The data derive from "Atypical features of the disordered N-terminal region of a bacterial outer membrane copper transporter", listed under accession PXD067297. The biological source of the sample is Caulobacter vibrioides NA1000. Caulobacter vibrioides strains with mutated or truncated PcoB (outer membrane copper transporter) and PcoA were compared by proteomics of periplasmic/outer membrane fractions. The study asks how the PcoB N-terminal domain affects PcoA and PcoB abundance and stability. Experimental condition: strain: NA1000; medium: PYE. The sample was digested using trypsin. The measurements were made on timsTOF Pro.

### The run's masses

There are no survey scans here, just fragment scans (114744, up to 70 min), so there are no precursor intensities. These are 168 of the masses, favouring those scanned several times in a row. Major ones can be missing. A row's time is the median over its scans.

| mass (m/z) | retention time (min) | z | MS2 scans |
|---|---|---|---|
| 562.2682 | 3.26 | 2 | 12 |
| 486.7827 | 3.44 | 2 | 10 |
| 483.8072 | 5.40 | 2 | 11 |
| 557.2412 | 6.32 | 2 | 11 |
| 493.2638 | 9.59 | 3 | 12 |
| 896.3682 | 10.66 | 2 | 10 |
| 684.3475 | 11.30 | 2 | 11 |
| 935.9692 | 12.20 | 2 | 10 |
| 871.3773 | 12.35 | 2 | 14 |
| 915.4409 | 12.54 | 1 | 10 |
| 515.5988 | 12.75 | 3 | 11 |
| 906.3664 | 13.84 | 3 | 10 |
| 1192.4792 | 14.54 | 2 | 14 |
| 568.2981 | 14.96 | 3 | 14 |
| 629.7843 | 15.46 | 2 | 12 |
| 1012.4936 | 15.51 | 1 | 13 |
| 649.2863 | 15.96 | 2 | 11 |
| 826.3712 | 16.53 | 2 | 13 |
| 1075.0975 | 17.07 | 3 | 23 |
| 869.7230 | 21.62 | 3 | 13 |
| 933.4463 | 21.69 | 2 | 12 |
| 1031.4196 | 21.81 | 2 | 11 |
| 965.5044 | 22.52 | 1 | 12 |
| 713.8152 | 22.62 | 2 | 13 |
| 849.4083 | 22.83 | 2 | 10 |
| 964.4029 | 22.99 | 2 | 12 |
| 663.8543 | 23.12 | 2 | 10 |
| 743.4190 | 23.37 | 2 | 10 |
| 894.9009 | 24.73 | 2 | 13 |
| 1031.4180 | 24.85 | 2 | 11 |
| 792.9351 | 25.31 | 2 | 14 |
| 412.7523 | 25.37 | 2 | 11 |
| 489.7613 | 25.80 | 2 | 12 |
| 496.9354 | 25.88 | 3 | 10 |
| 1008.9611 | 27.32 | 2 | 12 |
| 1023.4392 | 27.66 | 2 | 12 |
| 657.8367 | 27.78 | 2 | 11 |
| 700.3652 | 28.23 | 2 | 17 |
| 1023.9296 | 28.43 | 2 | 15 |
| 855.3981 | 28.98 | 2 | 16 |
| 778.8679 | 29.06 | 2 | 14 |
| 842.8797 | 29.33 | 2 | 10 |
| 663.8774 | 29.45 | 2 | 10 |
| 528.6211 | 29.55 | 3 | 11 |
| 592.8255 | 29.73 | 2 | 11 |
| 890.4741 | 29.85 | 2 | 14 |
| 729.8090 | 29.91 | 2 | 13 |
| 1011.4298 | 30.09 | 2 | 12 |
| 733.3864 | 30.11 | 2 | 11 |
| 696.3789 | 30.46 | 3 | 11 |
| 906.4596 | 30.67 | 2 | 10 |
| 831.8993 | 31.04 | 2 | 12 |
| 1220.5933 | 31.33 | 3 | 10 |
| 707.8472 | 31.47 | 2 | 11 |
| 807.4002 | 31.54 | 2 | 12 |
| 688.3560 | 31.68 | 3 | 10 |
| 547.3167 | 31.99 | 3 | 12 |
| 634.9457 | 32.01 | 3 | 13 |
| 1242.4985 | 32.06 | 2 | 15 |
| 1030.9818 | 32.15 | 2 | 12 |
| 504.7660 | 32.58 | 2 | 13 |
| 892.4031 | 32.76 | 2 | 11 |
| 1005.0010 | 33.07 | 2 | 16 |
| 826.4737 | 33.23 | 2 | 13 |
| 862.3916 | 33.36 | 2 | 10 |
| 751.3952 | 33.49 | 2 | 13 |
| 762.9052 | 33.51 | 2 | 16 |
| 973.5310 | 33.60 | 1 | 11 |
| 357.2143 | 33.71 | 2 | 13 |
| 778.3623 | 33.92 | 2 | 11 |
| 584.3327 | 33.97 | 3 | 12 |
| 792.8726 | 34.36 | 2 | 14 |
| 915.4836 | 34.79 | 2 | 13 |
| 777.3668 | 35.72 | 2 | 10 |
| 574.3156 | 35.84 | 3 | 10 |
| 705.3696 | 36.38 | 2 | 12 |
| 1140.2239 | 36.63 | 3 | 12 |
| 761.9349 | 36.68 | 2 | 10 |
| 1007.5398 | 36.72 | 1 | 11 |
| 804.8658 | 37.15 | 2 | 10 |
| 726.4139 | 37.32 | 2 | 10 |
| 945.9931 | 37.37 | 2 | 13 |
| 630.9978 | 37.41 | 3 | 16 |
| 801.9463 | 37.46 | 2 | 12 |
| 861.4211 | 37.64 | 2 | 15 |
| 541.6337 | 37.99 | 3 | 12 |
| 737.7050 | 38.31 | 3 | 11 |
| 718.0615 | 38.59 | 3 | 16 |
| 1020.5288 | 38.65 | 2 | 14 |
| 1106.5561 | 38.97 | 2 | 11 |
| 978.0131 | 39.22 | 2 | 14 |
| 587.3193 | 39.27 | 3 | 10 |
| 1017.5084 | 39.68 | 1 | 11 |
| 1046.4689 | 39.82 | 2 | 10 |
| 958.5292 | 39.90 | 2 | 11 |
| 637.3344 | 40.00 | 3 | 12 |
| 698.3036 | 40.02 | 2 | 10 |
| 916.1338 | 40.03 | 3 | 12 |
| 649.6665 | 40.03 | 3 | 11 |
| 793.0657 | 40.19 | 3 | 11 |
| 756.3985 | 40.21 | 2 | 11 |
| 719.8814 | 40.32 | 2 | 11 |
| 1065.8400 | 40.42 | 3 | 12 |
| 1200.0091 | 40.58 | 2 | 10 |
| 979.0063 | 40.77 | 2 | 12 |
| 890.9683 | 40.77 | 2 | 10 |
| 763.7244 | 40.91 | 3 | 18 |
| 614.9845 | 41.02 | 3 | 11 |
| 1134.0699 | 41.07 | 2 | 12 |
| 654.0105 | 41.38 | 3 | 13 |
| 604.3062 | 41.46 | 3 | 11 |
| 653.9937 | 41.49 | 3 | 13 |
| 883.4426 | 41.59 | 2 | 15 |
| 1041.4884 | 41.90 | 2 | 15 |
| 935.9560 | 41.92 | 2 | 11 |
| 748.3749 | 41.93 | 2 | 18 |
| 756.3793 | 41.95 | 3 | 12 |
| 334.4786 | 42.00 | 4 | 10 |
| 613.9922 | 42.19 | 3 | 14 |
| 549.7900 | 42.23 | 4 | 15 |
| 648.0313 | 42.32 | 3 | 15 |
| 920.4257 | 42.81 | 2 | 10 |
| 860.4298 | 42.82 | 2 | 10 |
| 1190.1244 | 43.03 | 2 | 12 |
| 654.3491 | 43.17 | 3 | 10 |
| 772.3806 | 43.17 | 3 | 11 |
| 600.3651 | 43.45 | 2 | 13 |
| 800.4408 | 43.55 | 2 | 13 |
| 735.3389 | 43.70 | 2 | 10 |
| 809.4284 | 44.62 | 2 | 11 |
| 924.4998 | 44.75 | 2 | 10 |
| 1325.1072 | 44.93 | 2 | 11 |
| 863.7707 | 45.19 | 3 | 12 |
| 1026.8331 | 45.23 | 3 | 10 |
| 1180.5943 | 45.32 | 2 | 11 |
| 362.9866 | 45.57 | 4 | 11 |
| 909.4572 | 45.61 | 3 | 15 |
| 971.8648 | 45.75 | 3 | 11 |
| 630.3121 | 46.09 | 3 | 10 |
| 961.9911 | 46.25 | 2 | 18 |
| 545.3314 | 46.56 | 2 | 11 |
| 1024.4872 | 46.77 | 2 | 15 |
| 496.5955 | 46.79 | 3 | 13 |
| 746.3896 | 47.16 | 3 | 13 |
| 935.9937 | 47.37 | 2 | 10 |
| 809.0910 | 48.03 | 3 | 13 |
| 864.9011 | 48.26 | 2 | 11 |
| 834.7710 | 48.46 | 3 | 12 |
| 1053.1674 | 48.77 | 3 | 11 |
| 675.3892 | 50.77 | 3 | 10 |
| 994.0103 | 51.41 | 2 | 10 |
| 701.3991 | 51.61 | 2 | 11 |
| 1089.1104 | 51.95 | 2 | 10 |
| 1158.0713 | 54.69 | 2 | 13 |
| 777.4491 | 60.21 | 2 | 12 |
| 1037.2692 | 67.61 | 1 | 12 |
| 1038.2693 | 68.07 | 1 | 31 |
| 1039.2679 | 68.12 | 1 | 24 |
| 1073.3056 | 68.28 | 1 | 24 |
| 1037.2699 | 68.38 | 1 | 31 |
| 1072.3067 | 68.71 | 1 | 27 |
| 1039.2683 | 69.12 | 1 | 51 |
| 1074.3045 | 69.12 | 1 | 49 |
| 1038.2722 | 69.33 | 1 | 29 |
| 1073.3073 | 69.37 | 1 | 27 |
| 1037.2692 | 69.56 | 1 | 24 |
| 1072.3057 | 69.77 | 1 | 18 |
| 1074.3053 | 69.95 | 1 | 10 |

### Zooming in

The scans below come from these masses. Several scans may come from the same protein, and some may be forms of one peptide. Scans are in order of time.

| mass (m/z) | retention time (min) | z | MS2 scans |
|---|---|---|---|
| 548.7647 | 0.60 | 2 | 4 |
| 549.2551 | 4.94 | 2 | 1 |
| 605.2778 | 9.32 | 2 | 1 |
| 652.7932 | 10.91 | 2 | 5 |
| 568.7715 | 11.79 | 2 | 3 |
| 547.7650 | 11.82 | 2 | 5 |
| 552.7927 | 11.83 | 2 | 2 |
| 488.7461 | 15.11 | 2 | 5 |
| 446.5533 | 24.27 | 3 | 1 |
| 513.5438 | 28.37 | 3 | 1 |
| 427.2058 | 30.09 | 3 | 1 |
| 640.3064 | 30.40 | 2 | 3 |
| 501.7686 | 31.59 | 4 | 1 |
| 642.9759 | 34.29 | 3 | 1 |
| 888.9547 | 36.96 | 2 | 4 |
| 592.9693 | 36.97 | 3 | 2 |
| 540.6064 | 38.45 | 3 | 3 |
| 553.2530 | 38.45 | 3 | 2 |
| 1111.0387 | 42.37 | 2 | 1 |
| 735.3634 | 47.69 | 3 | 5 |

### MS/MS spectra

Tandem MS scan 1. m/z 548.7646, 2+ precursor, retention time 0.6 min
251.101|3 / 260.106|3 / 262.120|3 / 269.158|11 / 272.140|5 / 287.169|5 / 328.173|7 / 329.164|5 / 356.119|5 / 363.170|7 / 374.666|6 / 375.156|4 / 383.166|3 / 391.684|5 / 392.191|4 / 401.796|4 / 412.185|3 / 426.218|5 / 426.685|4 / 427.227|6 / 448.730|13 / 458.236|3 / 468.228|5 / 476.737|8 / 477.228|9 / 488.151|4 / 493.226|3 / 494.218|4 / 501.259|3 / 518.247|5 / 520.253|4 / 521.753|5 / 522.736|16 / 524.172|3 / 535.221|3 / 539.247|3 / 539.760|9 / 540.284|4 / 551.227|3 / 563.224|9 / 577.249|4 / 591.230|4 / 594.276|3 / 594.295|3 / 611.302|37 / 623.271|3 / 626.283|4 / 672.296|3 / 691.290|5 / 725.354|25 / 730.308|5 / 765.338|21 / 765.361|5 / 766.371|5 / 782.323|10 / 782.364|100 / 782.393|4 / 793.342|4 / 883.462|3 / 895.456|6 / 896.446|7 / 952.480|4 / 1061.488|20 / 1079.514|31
Ranking:
* GSGIGNANHNR 99%
Protein: TonB dependent receptor (CCNA_03615, A0A0H3CDK2)
Annotation: 272.140 y2-NH3; 363.170 y6 2+; 383.166 y7-NH3 2+; 391.684 y7 2+; 426.218 y3; 468.228 b6-H2O; 476.737 y9 2+; 520.253 y10 2+; 539.247 b7-H2O; 539.760 precursor-H2O 2+; 594.276 y5-NH3; 611.302 y5; 725.354 y6; 765.338 y7-NH3; 782.364 y7; 895.456 y8; 952.480 y9

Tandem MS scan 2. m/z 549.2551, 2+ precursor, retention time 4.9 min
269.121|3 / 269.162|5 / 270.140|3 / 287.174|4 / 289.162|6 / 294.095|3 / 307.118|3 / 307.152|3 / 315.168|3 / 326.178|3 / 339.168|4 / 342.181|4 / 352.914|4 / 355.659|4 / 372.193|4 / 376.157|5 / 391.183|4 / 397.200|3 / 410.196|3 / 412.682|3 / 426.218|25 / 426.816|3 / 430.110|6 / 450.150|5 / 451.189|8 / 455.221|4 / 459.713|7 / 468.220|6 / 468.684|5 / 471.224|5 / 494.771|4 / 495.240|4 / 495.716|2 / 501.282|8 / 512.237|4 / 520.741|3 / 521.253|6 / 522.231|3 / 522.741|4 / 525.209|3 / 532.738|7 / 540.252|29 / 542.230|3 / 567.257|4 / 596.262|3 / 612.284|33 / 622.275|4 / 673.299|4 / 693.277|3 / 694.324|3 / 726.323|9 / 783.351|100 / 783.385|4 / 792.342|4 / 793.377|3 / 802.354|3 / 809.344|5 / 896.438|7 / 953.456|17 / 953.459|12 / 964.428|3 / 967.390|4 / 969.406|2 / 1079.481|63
Against scan 1, the neutral mass is about 0.98 Da heavier. The peaks in common include that scan's y3. Moved by the same mass: scan 1's y5 to 612.284, y6 to 726.323, y7 to 783.351, y8 to 896.438, y9 to 953.456.
Ranking:
* GSGIGNAN(deam)HNR 98%
Protein: TonB dependent receptor (CCNA_03615, A0A0H3CDK2)
Annotation: 287.174 a4; 289.162 y2; 315.168 b4; 372.193 b5; 426.218 y3; 468.220 b6-H2O; 512.237 y10-NH3 2+; 520.741 y10 2+; 540.252 precursor-H2O 2+; 612.284 y5; 726.323 y6; 783.351 y7; 792.342 b9-NH3; 809.344 b9; 896.438 y8; 953.456 y9

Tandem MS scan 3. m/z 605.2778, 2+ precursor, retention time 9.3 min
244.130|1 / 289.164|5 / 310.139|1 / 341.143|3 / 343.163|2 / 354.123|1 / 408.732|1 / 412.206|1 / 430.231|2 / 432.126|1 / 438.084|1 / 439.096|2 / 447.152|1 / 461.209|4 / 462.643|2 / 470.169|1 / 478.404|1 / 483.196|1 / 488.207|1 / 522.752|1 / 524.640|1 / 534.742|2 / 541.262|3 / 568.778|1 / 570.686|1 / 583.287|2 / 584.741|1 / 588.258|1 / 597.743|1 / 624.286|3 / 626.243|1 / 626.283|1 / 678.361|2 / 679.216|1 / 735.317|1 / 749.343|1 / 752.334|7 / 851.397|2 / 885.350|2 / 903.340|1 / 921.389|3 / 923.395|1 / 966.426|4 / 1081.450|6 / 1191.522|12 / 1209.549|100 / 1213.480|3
Ranking:
* KDDVQYGDNR 99%
Protein: TonB dependent receptor (CCNA_03615, A0A0H3CDK2)
Annotation: 244.130 b2; 289.164 y2; 341.143 b3-H2O; 343.163 int DVQ; 461.209 y4; 624.286 y5; 735.317 y6-NH3; 749.343 b6; 752.334 y6; 851.397 y7; 921.389 b8; 966.426 y8; 1081.450 y9; 1209.549 precursor

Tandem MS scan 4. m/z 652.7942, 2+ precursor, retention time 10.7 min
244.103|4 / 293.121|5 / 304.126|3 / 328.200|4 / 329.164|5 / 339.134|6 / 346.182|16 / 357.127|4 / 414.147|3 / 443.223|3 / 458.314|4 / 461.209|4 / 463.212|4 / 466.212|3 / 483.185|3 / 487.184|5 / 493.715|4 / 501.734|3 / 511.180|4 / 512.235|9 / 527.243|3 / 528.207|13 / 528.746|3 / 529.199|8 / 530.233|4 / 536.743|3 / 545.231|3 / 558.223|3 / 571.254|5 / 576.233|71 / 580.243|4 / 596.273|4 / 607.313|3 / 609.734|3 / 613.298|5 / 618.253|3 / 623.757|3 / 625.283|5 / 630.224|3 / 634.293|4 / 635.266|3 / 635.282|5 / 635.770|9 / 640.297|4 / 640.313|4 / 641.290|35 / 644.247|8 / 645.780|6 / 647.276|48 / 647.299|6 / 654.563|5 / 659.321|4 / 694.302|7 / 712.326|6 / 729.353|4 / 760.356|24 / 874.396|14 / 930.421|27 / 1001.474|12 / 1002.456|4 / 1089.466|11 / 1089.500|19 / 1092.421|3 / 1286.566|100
Ranking:
* QSSAGNLAN(deam)DNGR 99%
Protein: TonB dependent receptor (CCNA_03615, A0A0H3CDK2)
Annotation: 346.182 y3; 461.209 y4; 466.212 y9 2+; 501.734 y10 2+; 528.207 b6-NH3; 536.743 y11-NH3 2+; 545.231 b6; 558.223 y5-H2O; 576.233 y5; 580.243 y12-NH3 2+; 640.297 b7-H2O; 641.290 b7-NH3; 647.276 y6; 712.326 b8-NH3; 729.353 b8; 760.356 y7; 874.396 y8; 1002.456 y10; 1089.500 y11

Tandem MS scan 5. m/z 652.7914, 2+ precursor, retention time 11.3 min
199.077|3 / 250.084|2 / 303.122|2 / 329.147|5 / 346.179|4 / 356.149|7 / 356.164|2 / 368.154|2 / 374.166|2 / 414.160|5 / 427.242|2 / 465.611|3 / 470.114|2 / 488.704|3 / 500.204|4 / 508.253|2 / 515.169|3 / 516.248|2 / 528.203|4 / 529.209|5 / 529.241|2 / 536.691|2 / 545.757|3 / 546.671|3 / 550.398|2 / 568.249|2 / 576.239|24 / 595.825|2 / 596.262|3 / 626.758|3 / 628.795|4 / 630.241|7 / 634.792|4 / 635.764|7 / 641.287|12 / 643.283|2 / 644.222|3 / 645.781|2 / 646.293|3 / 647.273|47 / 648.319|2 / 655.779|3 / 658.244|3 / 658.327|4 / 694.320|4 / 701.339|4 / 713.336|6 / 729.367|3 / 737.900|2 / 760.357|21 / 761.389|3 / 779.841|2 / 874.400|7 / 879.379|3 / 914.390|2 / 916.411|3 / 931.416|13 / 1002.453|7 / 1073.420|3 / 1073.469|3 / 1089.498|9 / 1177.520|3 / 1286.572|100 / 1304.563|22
Same precursor as scan 4. Recurring here: that scan's b8, y3, y5, y6, y7, y8, y10 and y11.
Ranking:
* QSSAGNLAN(deam)DNGR 60%
* QSSAGNLANDN(deam)GR 25%
The peaks do not settle the modification site.
Protein: TonB dependent receptor (CCNA_03615, A0A0H3CDK2)
Annotation for the first candidate: 346.179 y3; 356.149 b4-H2O; 374.166 b4; 414.160 b5-NH3; 528.203 b6-NH3; 576.239 y5; 630.241 y6-NH3; 641.287 b7-NH3; 647.273 y6; 658.327 b7; 729.367 b8; 760.357 y7; 874.400 y8; 914.390 y9-NH3; 931.416 y9; 1002.453 y10; 1073.469 b11; 1089.498 y11

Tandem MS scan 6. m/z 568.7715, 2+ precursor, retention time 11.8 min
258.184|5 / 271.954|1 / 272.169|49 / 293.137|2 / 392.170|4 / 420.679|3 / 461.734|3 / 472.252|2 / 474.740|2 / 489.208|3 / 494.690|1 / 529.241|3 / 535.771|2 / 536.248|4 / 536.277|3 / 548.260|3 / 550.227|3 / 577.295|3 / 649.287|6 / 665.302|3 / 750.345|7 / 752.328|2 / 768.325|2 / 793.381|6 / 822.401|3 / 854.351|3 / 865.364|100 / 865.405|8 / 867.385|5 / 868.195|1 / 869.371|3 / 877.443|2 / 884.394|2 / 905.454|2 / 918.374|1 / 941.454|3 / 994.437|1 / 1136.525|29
Ranking:
* SEVRYDDPR 75%
Protein: TonB dependent receptor (CCNA_03615, A0A0H3CDK2), if the peptide is right
Annotation: 272.169 y2; 472.252 b4; 550.227 int RYDD; 665.302 y5; 750.345 b6; 865.364 b7

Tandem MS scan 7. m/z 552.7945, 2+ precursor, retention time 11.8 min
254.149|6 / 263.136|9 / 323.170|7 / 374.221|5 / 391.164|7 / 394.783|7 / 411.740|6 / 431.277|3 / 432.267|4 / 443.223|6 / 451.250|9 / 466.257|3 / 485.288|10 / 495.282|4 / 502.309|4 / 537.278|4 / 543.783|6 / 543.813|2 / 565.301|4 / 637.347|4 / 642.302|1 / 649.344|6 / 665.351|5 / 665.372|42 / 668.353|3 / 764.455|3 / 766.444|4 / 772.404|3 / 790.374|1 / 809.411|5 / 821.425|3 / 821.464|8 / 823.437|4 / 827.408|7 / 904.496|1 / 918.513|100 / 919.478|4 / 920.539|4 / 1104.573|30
Ranking:
* DAPGVYAQRK 99%
Protein: TonB dependent receptor (CCNA_03615, A0A0H3CDK2)
Annotation: 254.149 int PGV; 431.277 y3; 451.250 y8-NH3 2+; 485.288 y4-NH3; 495.282 y9 2+; 502.309 y4; 543.783 precursor-H2O 2+; 665.372 y5; 764.455 y6; 821.464 y7; 918.513 y8; 1104.573 precursor

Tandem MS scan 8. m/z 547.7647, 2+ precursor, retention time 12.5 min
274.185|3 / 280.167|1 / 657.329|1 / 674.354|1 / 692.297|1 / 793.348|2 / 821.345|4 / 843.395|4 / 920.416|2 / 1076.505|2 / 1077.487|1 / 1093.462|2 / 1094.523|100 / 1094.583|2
Ranking:
* SFGEDREVR 90%
Protein: TonB dependent receptor (CCNA_03615, A0A0H3CDK2)
Annotation: 274.185 y2; 280.167 y4 2+; 657.329 y5-NH3; 674.354 y5; 692.297 b6; 793.348 a7; 821.345 b7; 843.395 y7-NH3; 920.416 b8; 1094.523 precursor

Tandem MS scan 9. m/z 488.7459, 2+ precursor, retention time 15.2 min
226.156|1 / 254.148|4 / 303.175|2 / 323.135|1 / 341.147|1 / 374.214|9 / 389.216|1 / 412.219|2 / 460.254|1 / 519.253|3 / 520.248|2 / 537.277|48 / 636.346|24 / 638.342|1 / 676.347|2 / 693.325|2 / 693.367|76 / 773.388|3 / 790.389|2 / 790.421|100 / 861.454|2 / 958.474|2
Relative to scan 7, this peptide measures about 128.10 Da lighter. Shifted by that mass: that scan's y3 to 303.175 (y2 here), y4 to 374.214 (y3 here), y5 to 537.277 (y4 here), y6 to 636.346 (y5 here), y7 to 693.367 (y6 here).
Ranking:
* DAPGVYAQR 99%
Protein: TonB dependent receptor (CCNA_03615, A0A0H3CDK2)
Annotation: 254.148 int PGV; 303.175 y2; 323.135 b4-H2O; 341.147 b4; 374.214 y3; 520.248 y4-NH3; 537.277 y4; 636.346 y5; 676.347 y6-NH3; 693.367 y6; 773.388 y7-NH3; 790.421 y7; 861.454 y8

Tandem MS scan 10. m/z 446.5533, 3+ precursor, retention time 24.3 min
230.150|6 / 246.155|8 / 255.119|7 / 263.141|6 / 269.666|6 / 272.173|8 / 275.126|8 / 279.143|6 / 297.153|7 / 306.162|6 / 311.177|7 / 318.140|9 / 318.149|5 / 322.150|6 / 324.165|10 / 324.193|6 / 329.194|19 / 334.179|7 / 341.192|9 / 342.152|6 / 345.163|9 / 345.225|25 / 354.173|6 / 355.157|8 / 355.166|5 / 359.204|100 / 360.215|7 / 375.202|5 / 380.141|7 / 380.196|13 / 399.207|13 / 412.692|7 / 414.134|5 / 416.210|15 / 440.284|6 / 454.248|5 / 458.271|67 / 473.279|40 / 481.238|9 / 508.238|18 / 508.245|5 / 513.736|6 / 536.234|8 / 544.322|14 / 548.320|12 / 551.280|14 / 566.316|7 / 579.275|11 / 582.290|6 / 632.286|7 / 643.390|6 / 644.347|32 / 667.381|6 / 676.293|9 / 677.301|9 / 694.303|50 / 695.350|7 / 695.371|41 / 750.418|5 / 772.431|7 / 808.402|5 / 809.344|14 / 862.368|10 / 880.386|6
Ranking:
* ADKTYDWVSPR 99%
Protein: TonB dependent receptor (CCNA_03615, A0A0H3CDK2)
Annotation: 230.150 int KT; 272.173 y2; 297.153 b3-H2O; 341.192 y3-H2O; 359.204 y3; 380.196 y6 2+; 416.210 b4; 458.271 y4; 508.238 int DKTY; 551.280 a5; 579.275 b5; 644.347 y5; 676.293 b6-H2O; 694.303 b6; 862.368 b7-H2O; 880.386 b7
Likely interfering peptide: LTHTLEVAQVAR [z=3] - 246.155 y2; 345.225 y3; 473.279 y4; 544.322 y5; 643.390 y6; 695.371 b6; 772.431 y7

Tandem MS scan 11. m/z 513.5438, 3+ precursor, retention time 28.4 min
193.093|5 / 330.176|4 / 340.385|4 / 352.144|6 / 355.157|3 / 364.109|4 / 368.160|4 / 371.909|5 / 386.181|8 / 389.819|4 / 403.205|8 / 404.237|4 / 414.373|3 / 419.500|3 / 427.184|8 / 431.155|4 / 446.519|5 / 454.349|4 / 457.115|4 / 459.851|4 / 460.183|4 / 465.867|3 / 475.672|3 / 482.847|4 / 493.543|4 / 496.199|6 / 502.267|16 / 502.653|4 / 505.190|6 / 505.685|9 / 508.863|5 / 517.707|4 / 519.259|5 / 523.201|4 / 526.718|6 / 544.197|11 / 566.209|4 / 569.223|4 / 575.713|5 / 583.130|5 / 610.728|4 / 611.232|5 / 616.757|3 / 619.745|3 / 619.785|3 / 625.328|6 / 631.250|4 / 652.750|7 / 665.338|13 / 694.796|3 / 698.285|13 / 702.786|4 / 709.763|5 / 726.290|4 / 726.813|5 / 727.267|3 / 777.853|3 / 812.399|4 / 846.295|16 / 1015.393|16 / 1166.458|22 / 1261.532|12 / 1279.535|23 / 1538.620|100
Ranking:
* SGDLDSNFYVNNR, carrying a calcium ion in place of two protons (+37.947 Da) at an undetermined site 90%
Protein: TonB dependent receptor (CCNA_03615, A0A0H3CDK2)
Annotation: 355.157 b4-H2O; 386.181 y3-NH3; 403.205 y3; 427.184 y10 3+; 502.267 y4; 665.338 y5; 726.290 y12 2+; 812.399 y6; 1166.458 y9; 1261.532 y10-H2O; 1279.535 y10; 1538.620 precursor

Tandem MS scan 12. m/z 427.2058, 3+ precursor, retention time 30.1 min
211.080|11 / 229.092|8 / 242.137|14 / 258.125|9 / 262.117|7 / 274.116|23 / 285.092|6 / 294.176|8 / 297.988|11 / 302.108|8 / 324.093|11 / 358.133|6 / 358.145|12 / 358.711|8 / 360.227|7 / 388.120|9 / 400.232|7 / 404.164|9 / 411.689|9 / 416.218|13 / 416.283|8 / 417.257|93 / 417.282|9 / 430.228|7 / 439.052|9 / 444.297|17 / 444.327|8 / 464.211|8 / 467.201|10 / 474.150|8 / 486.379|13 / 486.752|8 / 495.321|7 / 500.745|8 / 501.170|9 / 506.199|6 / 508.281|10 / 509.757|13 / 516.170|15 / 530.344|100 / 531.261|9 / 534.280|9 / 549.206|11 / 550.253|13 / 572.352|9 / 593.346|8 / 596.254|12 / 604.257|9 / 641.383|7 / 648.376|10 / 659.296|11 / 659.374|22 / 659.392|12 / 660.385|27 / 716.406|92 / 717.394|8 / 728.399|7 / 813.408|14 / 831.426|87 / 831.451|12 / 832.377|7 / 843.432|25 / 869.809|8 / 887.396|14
Ranking:
* FDWDGEIGGKR 99%
Protein: TonB dependent receptor (CCNA_03615, A0A0H3CDK2)
Annotation: 358.711 y7 2+; 400.232 y4-NH3; 416.218 y8 2+; 417.257 y4; 500.745 y9-NH3 2+; 530.344 y5; 641.383 y6-H2O; 659.392 y6; 716.406 y7; 813.408 y8-H2O; 831.426 y8

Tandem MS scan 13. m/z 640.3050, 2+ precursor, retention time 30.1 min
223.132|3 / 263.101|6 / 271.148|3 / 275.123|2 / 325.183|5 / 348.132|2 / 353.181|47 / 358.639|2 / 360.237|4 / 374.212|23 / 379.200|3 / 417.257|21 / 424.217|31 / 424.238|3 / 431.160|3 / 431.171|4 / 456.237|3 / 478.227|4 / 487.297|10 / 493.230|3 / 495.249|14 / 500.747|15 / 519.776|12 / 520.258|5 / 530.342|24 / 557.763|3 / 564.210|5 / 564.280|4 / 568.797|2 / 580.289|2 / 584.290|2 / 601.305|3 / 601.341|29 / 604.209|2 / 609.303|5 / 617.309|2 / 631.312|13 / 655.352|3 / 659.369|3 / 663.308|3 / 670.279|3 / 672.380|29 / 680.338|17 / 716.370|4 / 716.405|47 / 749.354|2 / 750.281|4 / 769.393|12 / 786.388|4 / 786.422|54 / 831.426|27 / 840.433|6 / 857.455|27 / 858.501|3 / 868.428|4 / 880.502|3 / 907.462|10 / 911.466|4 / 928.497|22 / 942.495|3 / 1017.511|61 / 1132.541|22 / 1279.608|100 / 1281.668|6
The same neutral mass as scan 12, at another charge and at about the same time. Recurring here: that scan's y4, y5, y7 and y8.
Ranking:
* FDWDGEIGGKR 99%
Protein: TonB dependent receptor (CCNA_03615, A0A0H3CDK2)
Annotation: 263.101 b2; 360.237 y3; 417.257 y4; 431.171 b3-H2O; 500.747 y9-NH3 2+; 530.342 y5; 557.763 y10-H2O 2+; 564.210 b4; 716.405 y7; 750.281 b6; 831.426 y8; 1017.511 y9; 1132.541 y10; 1279.608 precursor

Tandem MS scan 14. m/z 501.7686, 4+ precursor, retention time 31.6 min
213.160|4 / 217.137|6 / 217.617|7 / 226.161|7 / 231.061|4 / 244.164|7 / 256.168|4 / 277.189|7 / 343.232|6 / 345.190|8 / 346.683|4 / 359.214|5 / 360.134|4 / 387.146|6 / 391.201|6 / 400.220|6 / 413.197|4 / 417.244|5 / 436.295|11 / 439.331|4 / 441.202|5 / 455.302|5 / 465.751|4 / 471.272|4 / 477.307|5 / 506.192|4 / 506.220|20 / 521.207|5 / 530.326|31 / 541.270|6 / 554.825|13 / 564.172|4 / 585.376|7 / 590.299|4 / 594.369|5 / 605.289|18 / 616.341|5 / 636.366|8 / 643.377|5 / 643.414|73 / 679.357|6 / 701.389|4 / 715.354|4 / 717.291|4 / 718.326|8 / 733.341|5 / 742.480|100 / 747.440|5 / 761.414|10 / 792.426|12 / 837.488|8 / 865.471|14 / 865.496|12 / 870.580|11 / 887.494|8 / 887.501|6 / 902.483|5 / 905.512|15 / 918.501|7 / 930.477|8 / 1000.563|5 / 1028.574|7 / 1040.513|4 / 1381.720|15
Ranking:
* FKDDVQYGDNRLPIVPK 99%
Protein: TonB dependent receptor (CCNA_03615, A0A0H3CDK2)
Annotation: 244.164 y2; 277.189 y5 2+; 343.232 y3; 391.201 b3; 506.220 b4; 554.825 y10 2+; 605.289 b5; 636.366 y11 2+; 733.341 b6
Likely interfering peptide: MKVILLER [z=2] - 417.244 y3; 530.326 y4; 585.376 b5; 643.414 y5; 742.480 y6

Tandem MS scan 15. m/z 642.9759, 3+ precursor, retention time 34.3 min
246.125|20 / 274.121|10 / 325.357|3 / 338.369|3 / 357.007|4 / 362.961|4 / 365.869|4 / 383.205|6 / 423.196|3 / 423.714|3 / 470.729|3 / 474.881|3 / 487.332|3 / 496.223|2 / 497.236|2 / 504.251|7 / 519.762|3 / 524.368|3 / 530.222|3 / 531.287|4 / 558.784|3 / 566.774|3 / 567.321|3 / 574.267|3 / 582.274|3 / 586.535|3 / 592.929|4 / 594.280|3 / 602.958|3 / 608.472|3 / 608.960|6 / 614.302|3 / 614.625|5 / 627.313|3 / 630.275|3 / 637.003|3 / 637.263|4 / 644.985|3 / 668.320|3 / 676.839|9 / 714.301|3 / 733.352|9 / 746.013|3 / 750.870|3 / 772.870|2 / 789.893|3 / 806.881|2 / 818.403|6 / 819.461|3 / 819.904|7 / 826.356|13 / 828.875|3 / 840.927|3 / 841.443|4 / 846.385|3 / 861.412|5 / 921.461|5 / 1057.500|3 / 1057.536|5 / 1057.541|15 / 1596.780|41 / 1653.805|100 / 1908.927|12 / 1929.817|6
Ranking:
* SWGPFGHTPVQQTPEMK 90%
Protein: Uncharacterized protein (CCNA_02345, A0A0H3C9K9)
Annotation: 246.125 a2; 274.121 b2; 504.251 y4; 668.320 y12-NH3 2+; 676.839 y12 2+; 733.352 y6; 789.893 y14-H2O 2+; 818.403 y15-H2O 2+; 861.412 y7; 1057.536 y9; 1596.780 y14; 1653.805 y15

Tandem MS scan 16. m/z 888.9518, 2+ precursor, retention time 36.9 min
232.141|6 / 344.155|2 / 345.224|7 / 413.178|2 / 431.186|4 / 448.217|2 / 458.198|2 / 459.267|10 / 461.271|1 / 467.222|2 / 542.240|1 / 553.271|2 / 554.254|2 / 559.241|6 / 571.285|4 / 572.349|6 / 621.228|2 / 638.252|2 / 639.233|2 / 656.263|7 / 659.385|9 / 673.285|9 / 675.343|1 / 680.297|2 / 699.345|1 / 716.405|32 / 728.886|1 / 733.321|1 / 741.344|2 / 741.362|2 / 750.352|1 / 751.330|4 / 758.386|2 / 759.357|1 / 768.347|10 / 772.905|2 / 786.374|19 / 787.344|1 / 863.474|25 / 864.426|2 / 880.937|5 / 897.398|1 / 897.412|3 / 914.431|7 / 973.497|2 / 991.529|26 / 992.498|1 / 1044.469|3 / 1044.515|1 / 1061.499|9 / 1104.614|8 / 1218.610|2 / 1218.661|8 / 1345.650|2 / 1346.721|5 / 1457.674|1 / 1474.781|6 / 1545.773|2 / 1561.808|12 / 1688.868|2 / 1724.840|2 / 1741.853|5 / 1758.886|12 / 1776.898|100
Ranking:
* SQSQQNIQFGSLNIGR 99%
Protein: TonB dependent receptor (CCNA_03615, A0A0H3CDK2)
Annotation: 232.141 y2; 344.155 int QSQ; 345.224 y3; 413.178 b4-H2O; 431.186 b4; 458.198 int SQQN; 459.267 y4; 559.241 b5; 572.349 y5; 656.263 b6-NH3; 659.385 y6; 673.285 b6; 716.405 y7; 728.886 y13-H2O 2+; 786.374 b7; 863.474 y8; 897.412 b8-NH3; 914.431 b8; 991.529 y9; 1044.469 b9-NH3; 1061.499 b9; 1104.614 y10; 1218.661 y11; 1346.721 y12; 1474.781 y13; 1545.773 b14; 1561.808 y14; 1776.898 precursor

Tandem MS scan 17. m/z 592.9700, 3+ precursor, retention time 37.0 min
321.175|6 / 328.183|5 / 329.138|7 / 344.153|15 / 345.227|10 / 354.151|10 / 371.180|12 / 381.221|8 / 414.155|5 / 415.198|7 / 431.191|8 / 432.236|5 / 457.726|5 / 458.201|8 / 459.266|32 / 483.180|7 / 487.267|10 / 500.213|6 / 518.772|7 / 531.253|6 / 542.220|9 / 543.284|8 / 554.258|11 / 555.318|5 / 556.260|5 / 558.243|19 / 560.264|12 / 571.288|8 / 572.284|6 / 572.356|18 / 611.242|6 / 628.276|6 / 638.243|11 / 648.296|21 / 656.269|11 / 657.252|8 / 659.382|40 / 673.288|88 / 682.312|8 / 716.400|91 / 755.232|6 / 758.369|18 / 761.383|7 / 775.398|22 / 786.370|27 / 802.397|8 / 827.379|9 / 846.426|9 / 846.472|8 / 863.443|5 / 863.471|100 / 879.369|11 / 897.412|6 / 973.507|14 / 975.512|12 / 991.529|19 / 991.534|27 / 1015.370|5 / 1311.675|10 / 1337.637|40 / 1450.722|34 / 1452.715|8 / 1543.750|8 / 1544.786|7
Same neutral mass as scan 16, at another charge and at about the same time. The peaks in common include that scan's b7, y3, y4, y5, y6, y7, y8 and y9.
Ranking:
* SQSQQNIQFGSLNIGR 99%
Protein: TonB dependent receptor (CCNA_03615, A0A0H3CDK2)
Annotation: 344.153 int QSQ; 345.227 y3; 414.155 b4-NH3; 431.191 b4; 432.236 y8 2+; 458.201 int SQQN; 459.266 y4; 487.267 y9-H2O 2+; 542.220 b5-NH3; 555.318 y5-NH3; 572.356 y5; 656.269 b6-NH3; 659.382 y6; 673.288 b6; 716.400 y7; 786.370 b7; 863.471 y8; 897.412 b8-NH3; 973.507 y9-H2O; 991.534 y9; 1544.786 y14-NH3

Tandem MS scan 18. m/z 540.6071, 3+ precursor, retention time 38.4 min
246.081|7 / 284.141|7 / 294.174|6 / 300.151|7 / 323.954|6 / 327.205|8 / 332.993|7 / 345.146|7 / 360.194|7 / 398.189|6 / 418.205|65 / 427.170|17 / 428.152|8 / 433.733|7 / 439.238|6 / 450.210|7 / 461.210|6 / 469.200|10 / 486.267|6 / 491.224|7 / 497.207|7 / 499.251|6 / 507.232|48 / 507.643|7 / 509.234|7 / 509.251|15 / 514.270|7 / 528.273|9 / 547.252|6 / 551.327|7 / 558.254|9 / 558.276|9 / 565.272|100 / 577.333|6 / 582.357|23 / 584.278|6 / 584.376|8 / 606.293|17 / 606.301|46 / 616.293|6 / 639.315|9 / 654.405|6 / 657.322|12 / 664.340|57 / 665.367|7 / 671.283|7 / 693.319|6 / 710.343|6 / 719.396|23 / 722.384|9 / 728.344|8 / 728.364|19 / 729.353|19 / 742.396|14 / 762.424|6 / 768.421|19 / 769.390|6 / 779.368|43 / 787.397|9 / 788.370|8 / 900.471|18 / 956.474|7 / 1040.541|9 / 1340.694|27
Ranking:
* TLQNAEAIDVFGEGR 99%
Protein: TonB dependent receptor (CCNA_03615, A0A0H3CDK2)
Annotation: 418.205 y4; 439.238 b4-H2O; 528.273 b5; 547.252 y5-H2O; 565.272 y5; 639.315 y12 2+; 657.322 b6; 664.340 y6; 710.343 b7-H2O; 728.364 b7; 779.368 y7; 956.474 b9

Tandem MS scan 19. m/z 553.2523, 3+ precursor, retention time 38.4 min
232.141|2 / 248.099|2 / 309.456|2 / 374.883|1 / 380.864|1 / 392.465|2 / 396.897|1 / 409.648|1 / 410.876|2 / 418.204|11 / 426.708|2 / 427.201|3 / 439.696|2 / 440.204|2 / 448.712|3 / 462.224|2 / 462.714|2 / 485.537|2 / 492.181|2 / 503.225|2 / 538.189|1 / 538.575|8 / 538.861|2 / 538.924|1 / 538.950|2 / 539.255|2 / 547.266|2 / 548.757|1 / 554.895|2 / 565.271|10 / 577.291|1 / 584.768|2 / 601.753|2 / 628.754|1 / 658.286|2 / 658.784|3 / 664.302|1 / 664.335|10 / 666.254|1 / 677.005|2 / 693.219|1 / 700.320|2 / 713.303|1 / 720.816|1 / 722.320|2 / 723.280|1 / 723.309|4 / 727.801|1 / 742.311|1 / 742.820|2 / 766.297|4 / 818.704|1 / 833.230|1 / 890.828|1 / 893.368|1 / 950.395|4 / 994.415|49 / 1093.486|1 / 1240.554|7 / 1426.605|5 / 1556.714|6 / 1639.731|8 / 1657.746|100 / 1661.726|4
Relative to scan 18, the neutral mass is about 37.94 Da heavier. Recurring here: that scan's y4, y5 and y6. Shifted by that mass, divided by the ion's charge: scan 18's b7 to 766.297, b9 to 994.415, y12 2+ to 658.286.
Ranking:
* TLQNAEAIDVFGEGR and a calcium ion in place of two protons (+37.947 Da), position not fixed by the fragments 90%
Protein: TonB dependent receptor (CCNA_03615, A0A0H3CDK2)
Annotation: 232.141 y2; 418.204 y4; 547.266 y5-H2O; 565.271 y5; 658.286 y12 2+; 658.784 y12 2+ isotope; 664.335 y6; 713.303 y13-H2O 2+; 722.320 y13 2+; 766.297 b7; 994.415 b9; 1093.486 b10; 1240.554 b11; 1426.605 b13; 1556.714 y14; 1657.746 precursor

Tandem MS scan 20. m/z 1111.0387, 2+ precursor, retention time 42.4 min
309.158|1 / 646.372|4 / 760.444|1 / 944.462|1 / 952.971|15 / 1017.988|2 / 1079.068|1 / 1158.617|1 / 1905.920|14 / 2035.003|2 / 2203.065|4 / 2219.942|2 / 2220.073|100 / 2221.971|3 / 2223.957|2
Ranking:
* SVEPPNFGSM(ox)SPTNIGFAPVR with an M+1 precursor 35%
* SVEPPN(deam)FGSM(ox)SPTNIGFAPVR 20%
Protein: TonB dependent receptor (CCNA_03615, A0A0H3CDK2), if the peptide is right
Annotation for the first candidate: 646.372 y6; 944.462 y18-NH3 2+; 952.971 y18 2+; 1158.617 y11; 2220.073 precursor

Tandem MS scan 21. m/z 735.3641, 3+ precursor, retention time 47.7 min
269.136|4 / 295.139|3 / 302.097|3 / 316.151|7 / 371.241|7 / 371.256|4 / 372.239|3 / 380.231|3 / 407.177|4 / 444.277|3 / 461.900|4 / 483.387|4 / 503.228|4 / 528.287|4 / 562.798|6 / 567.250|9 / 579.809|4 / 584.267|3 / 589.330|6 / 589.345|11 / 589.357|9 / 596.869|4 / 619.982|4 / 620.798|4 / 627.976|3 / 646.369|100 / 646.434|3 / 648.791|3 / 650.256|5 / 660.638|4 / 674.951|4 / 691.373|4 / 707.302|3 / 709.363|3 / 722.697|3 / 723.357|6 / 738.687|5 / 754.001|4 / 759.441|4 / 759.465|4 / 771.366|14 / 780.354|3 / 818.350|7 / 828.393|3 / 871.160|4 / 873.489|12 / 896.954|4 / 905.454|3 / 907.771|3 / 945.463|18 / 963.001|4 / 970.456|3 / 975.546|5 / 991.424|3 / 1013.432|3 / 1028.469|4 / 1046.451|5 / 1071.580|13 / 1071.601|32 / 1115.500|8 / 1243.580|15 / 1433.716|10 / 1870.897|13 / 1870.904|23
Ranking:
* SVEPPNFGSMSPTNIGFAPVR 99%
Protein: TonB dependent receptor (CCNA_03615, A0A0H3CDK2)
Annotation: 316.151 b3; 371.241 y3; 380.231 y7 2+; 503.228 int PNFGS; 579.809 y11 2+; 589.345 y5; 646.369 y6; 759.441 y7; 771.366 b7; 828.393 b8; 873.489 y8; 1028.469 b10-H2O; 1046.451 b10; 1071.601 y10; 1115.500 b11-H2O; 1433.716 y14; 1870.904 y18-H2O

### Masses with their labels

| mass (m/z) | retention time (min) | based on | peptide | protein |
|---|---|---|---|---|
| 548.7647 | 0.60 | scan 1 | GSGIGNANHNR | TonB dependent receptor (A0A0H3CDK2) |
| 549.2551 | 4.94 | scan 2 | GSGIGNAN(deam)HNR | TonB dependent receptor (A0A0H3CDK2) |
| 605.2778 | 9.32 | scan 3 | KDDVQYGDNR | TonB dependent receptor (A0A0H3CDK2) |
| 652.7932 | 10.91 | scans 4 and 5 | QSSAGNLAN(deam)DNGR | TonB dependent receptor (A0A0H3CDK2) |
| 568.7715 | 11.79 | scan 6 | SEVRYDDPR (uncertain) | TonB dependent receptor (A0A0H3CDK2), if the peptide is right |
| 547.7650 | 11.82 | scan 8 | SFGEDREVR | TonB dependent receptor (A0A0H3CDK2) |
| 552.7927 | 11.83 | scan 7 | DAPGVYAQRK | TonB dependent receptor (A0A0H3CDK2) |
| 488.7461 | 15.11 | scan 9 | DAPGVYAQR | TonB dependent receptor (A0A0H3CDK2) |
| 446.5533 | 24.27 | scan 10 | ADKTYDWVSPR | TonB dependent receptor (A0A0H3CDK2) |
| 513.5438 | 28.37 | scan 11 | SGDLDSNFYVNNR plus a calcium ion in place of two protons (+37.947 Da), site not determined | TonB dependent receptor (A0A0H3CDK2) |
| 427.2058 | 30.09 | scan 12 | FDWDGEIGGKR | TonB dependent receptor (A0A0H3CDK2) |
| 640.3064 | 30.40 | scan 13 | FDWDGEIGGKR | TonB dependent receptor (A0A0H3CDK2) |
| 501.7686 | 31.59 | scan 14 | FKDDVQYGDNRLPIVPK | TonB dependent receptor (A0A0H3CDK2) |
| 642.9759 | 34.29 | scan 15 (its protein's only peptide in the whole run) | SWGPFGHTPVQQTPEMK | Uncharacterized protein (A0A0H3C9K9) (rests on one peptide) |
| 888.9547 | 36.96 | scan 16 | SQSQQNIQFGSLNIGR | TonB dependent receptor (A0A0H3CDK2) |
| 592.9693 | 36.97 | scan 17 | SQSQQNIQFGSLNIGR | TonB dependent receptor (A0A0H3CDK2) |
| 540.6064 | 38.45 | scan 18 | TLQNAEAIDVFGEGR | TonB dependent receptor (A0A0H3CDK2) |
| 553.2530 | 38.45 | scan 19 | TLQNAEAIDVFGEGR + a calcium ion in place of two protons (+37.947 Da) (site open) | TonB dependent receptor (A0A0H3CDK2) |
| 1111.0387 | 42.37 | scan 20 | SVEPPNFGSM(ox)SPTNIGFAPVR with an M+1 precursor (only a guess) | TonB dependent receptor (A0A0H3CDK2), if the peptide is right |
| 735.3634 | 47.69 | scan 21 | SVEPPNFGSMSPTNIGFAPVR | TonB dependent receptor (A0A0H3CDK2) |

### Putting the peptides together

- Scans 1, 2, 3, 4, 5, 7, 8, 9, 10, 11, 12, 13, 14, 16, 17, 18, 19 and 21: 13 peptides of TonB dependent receptor (CCNA_03615, A0A0H3CDK2). These scans cover residues 88-97, 108-118, 224-248, 275-287, 340-350, 361-373, 383-397, 435-445, 465-485 and 567-583 of its 686 residues. Scans 6 and 20 may belong here too.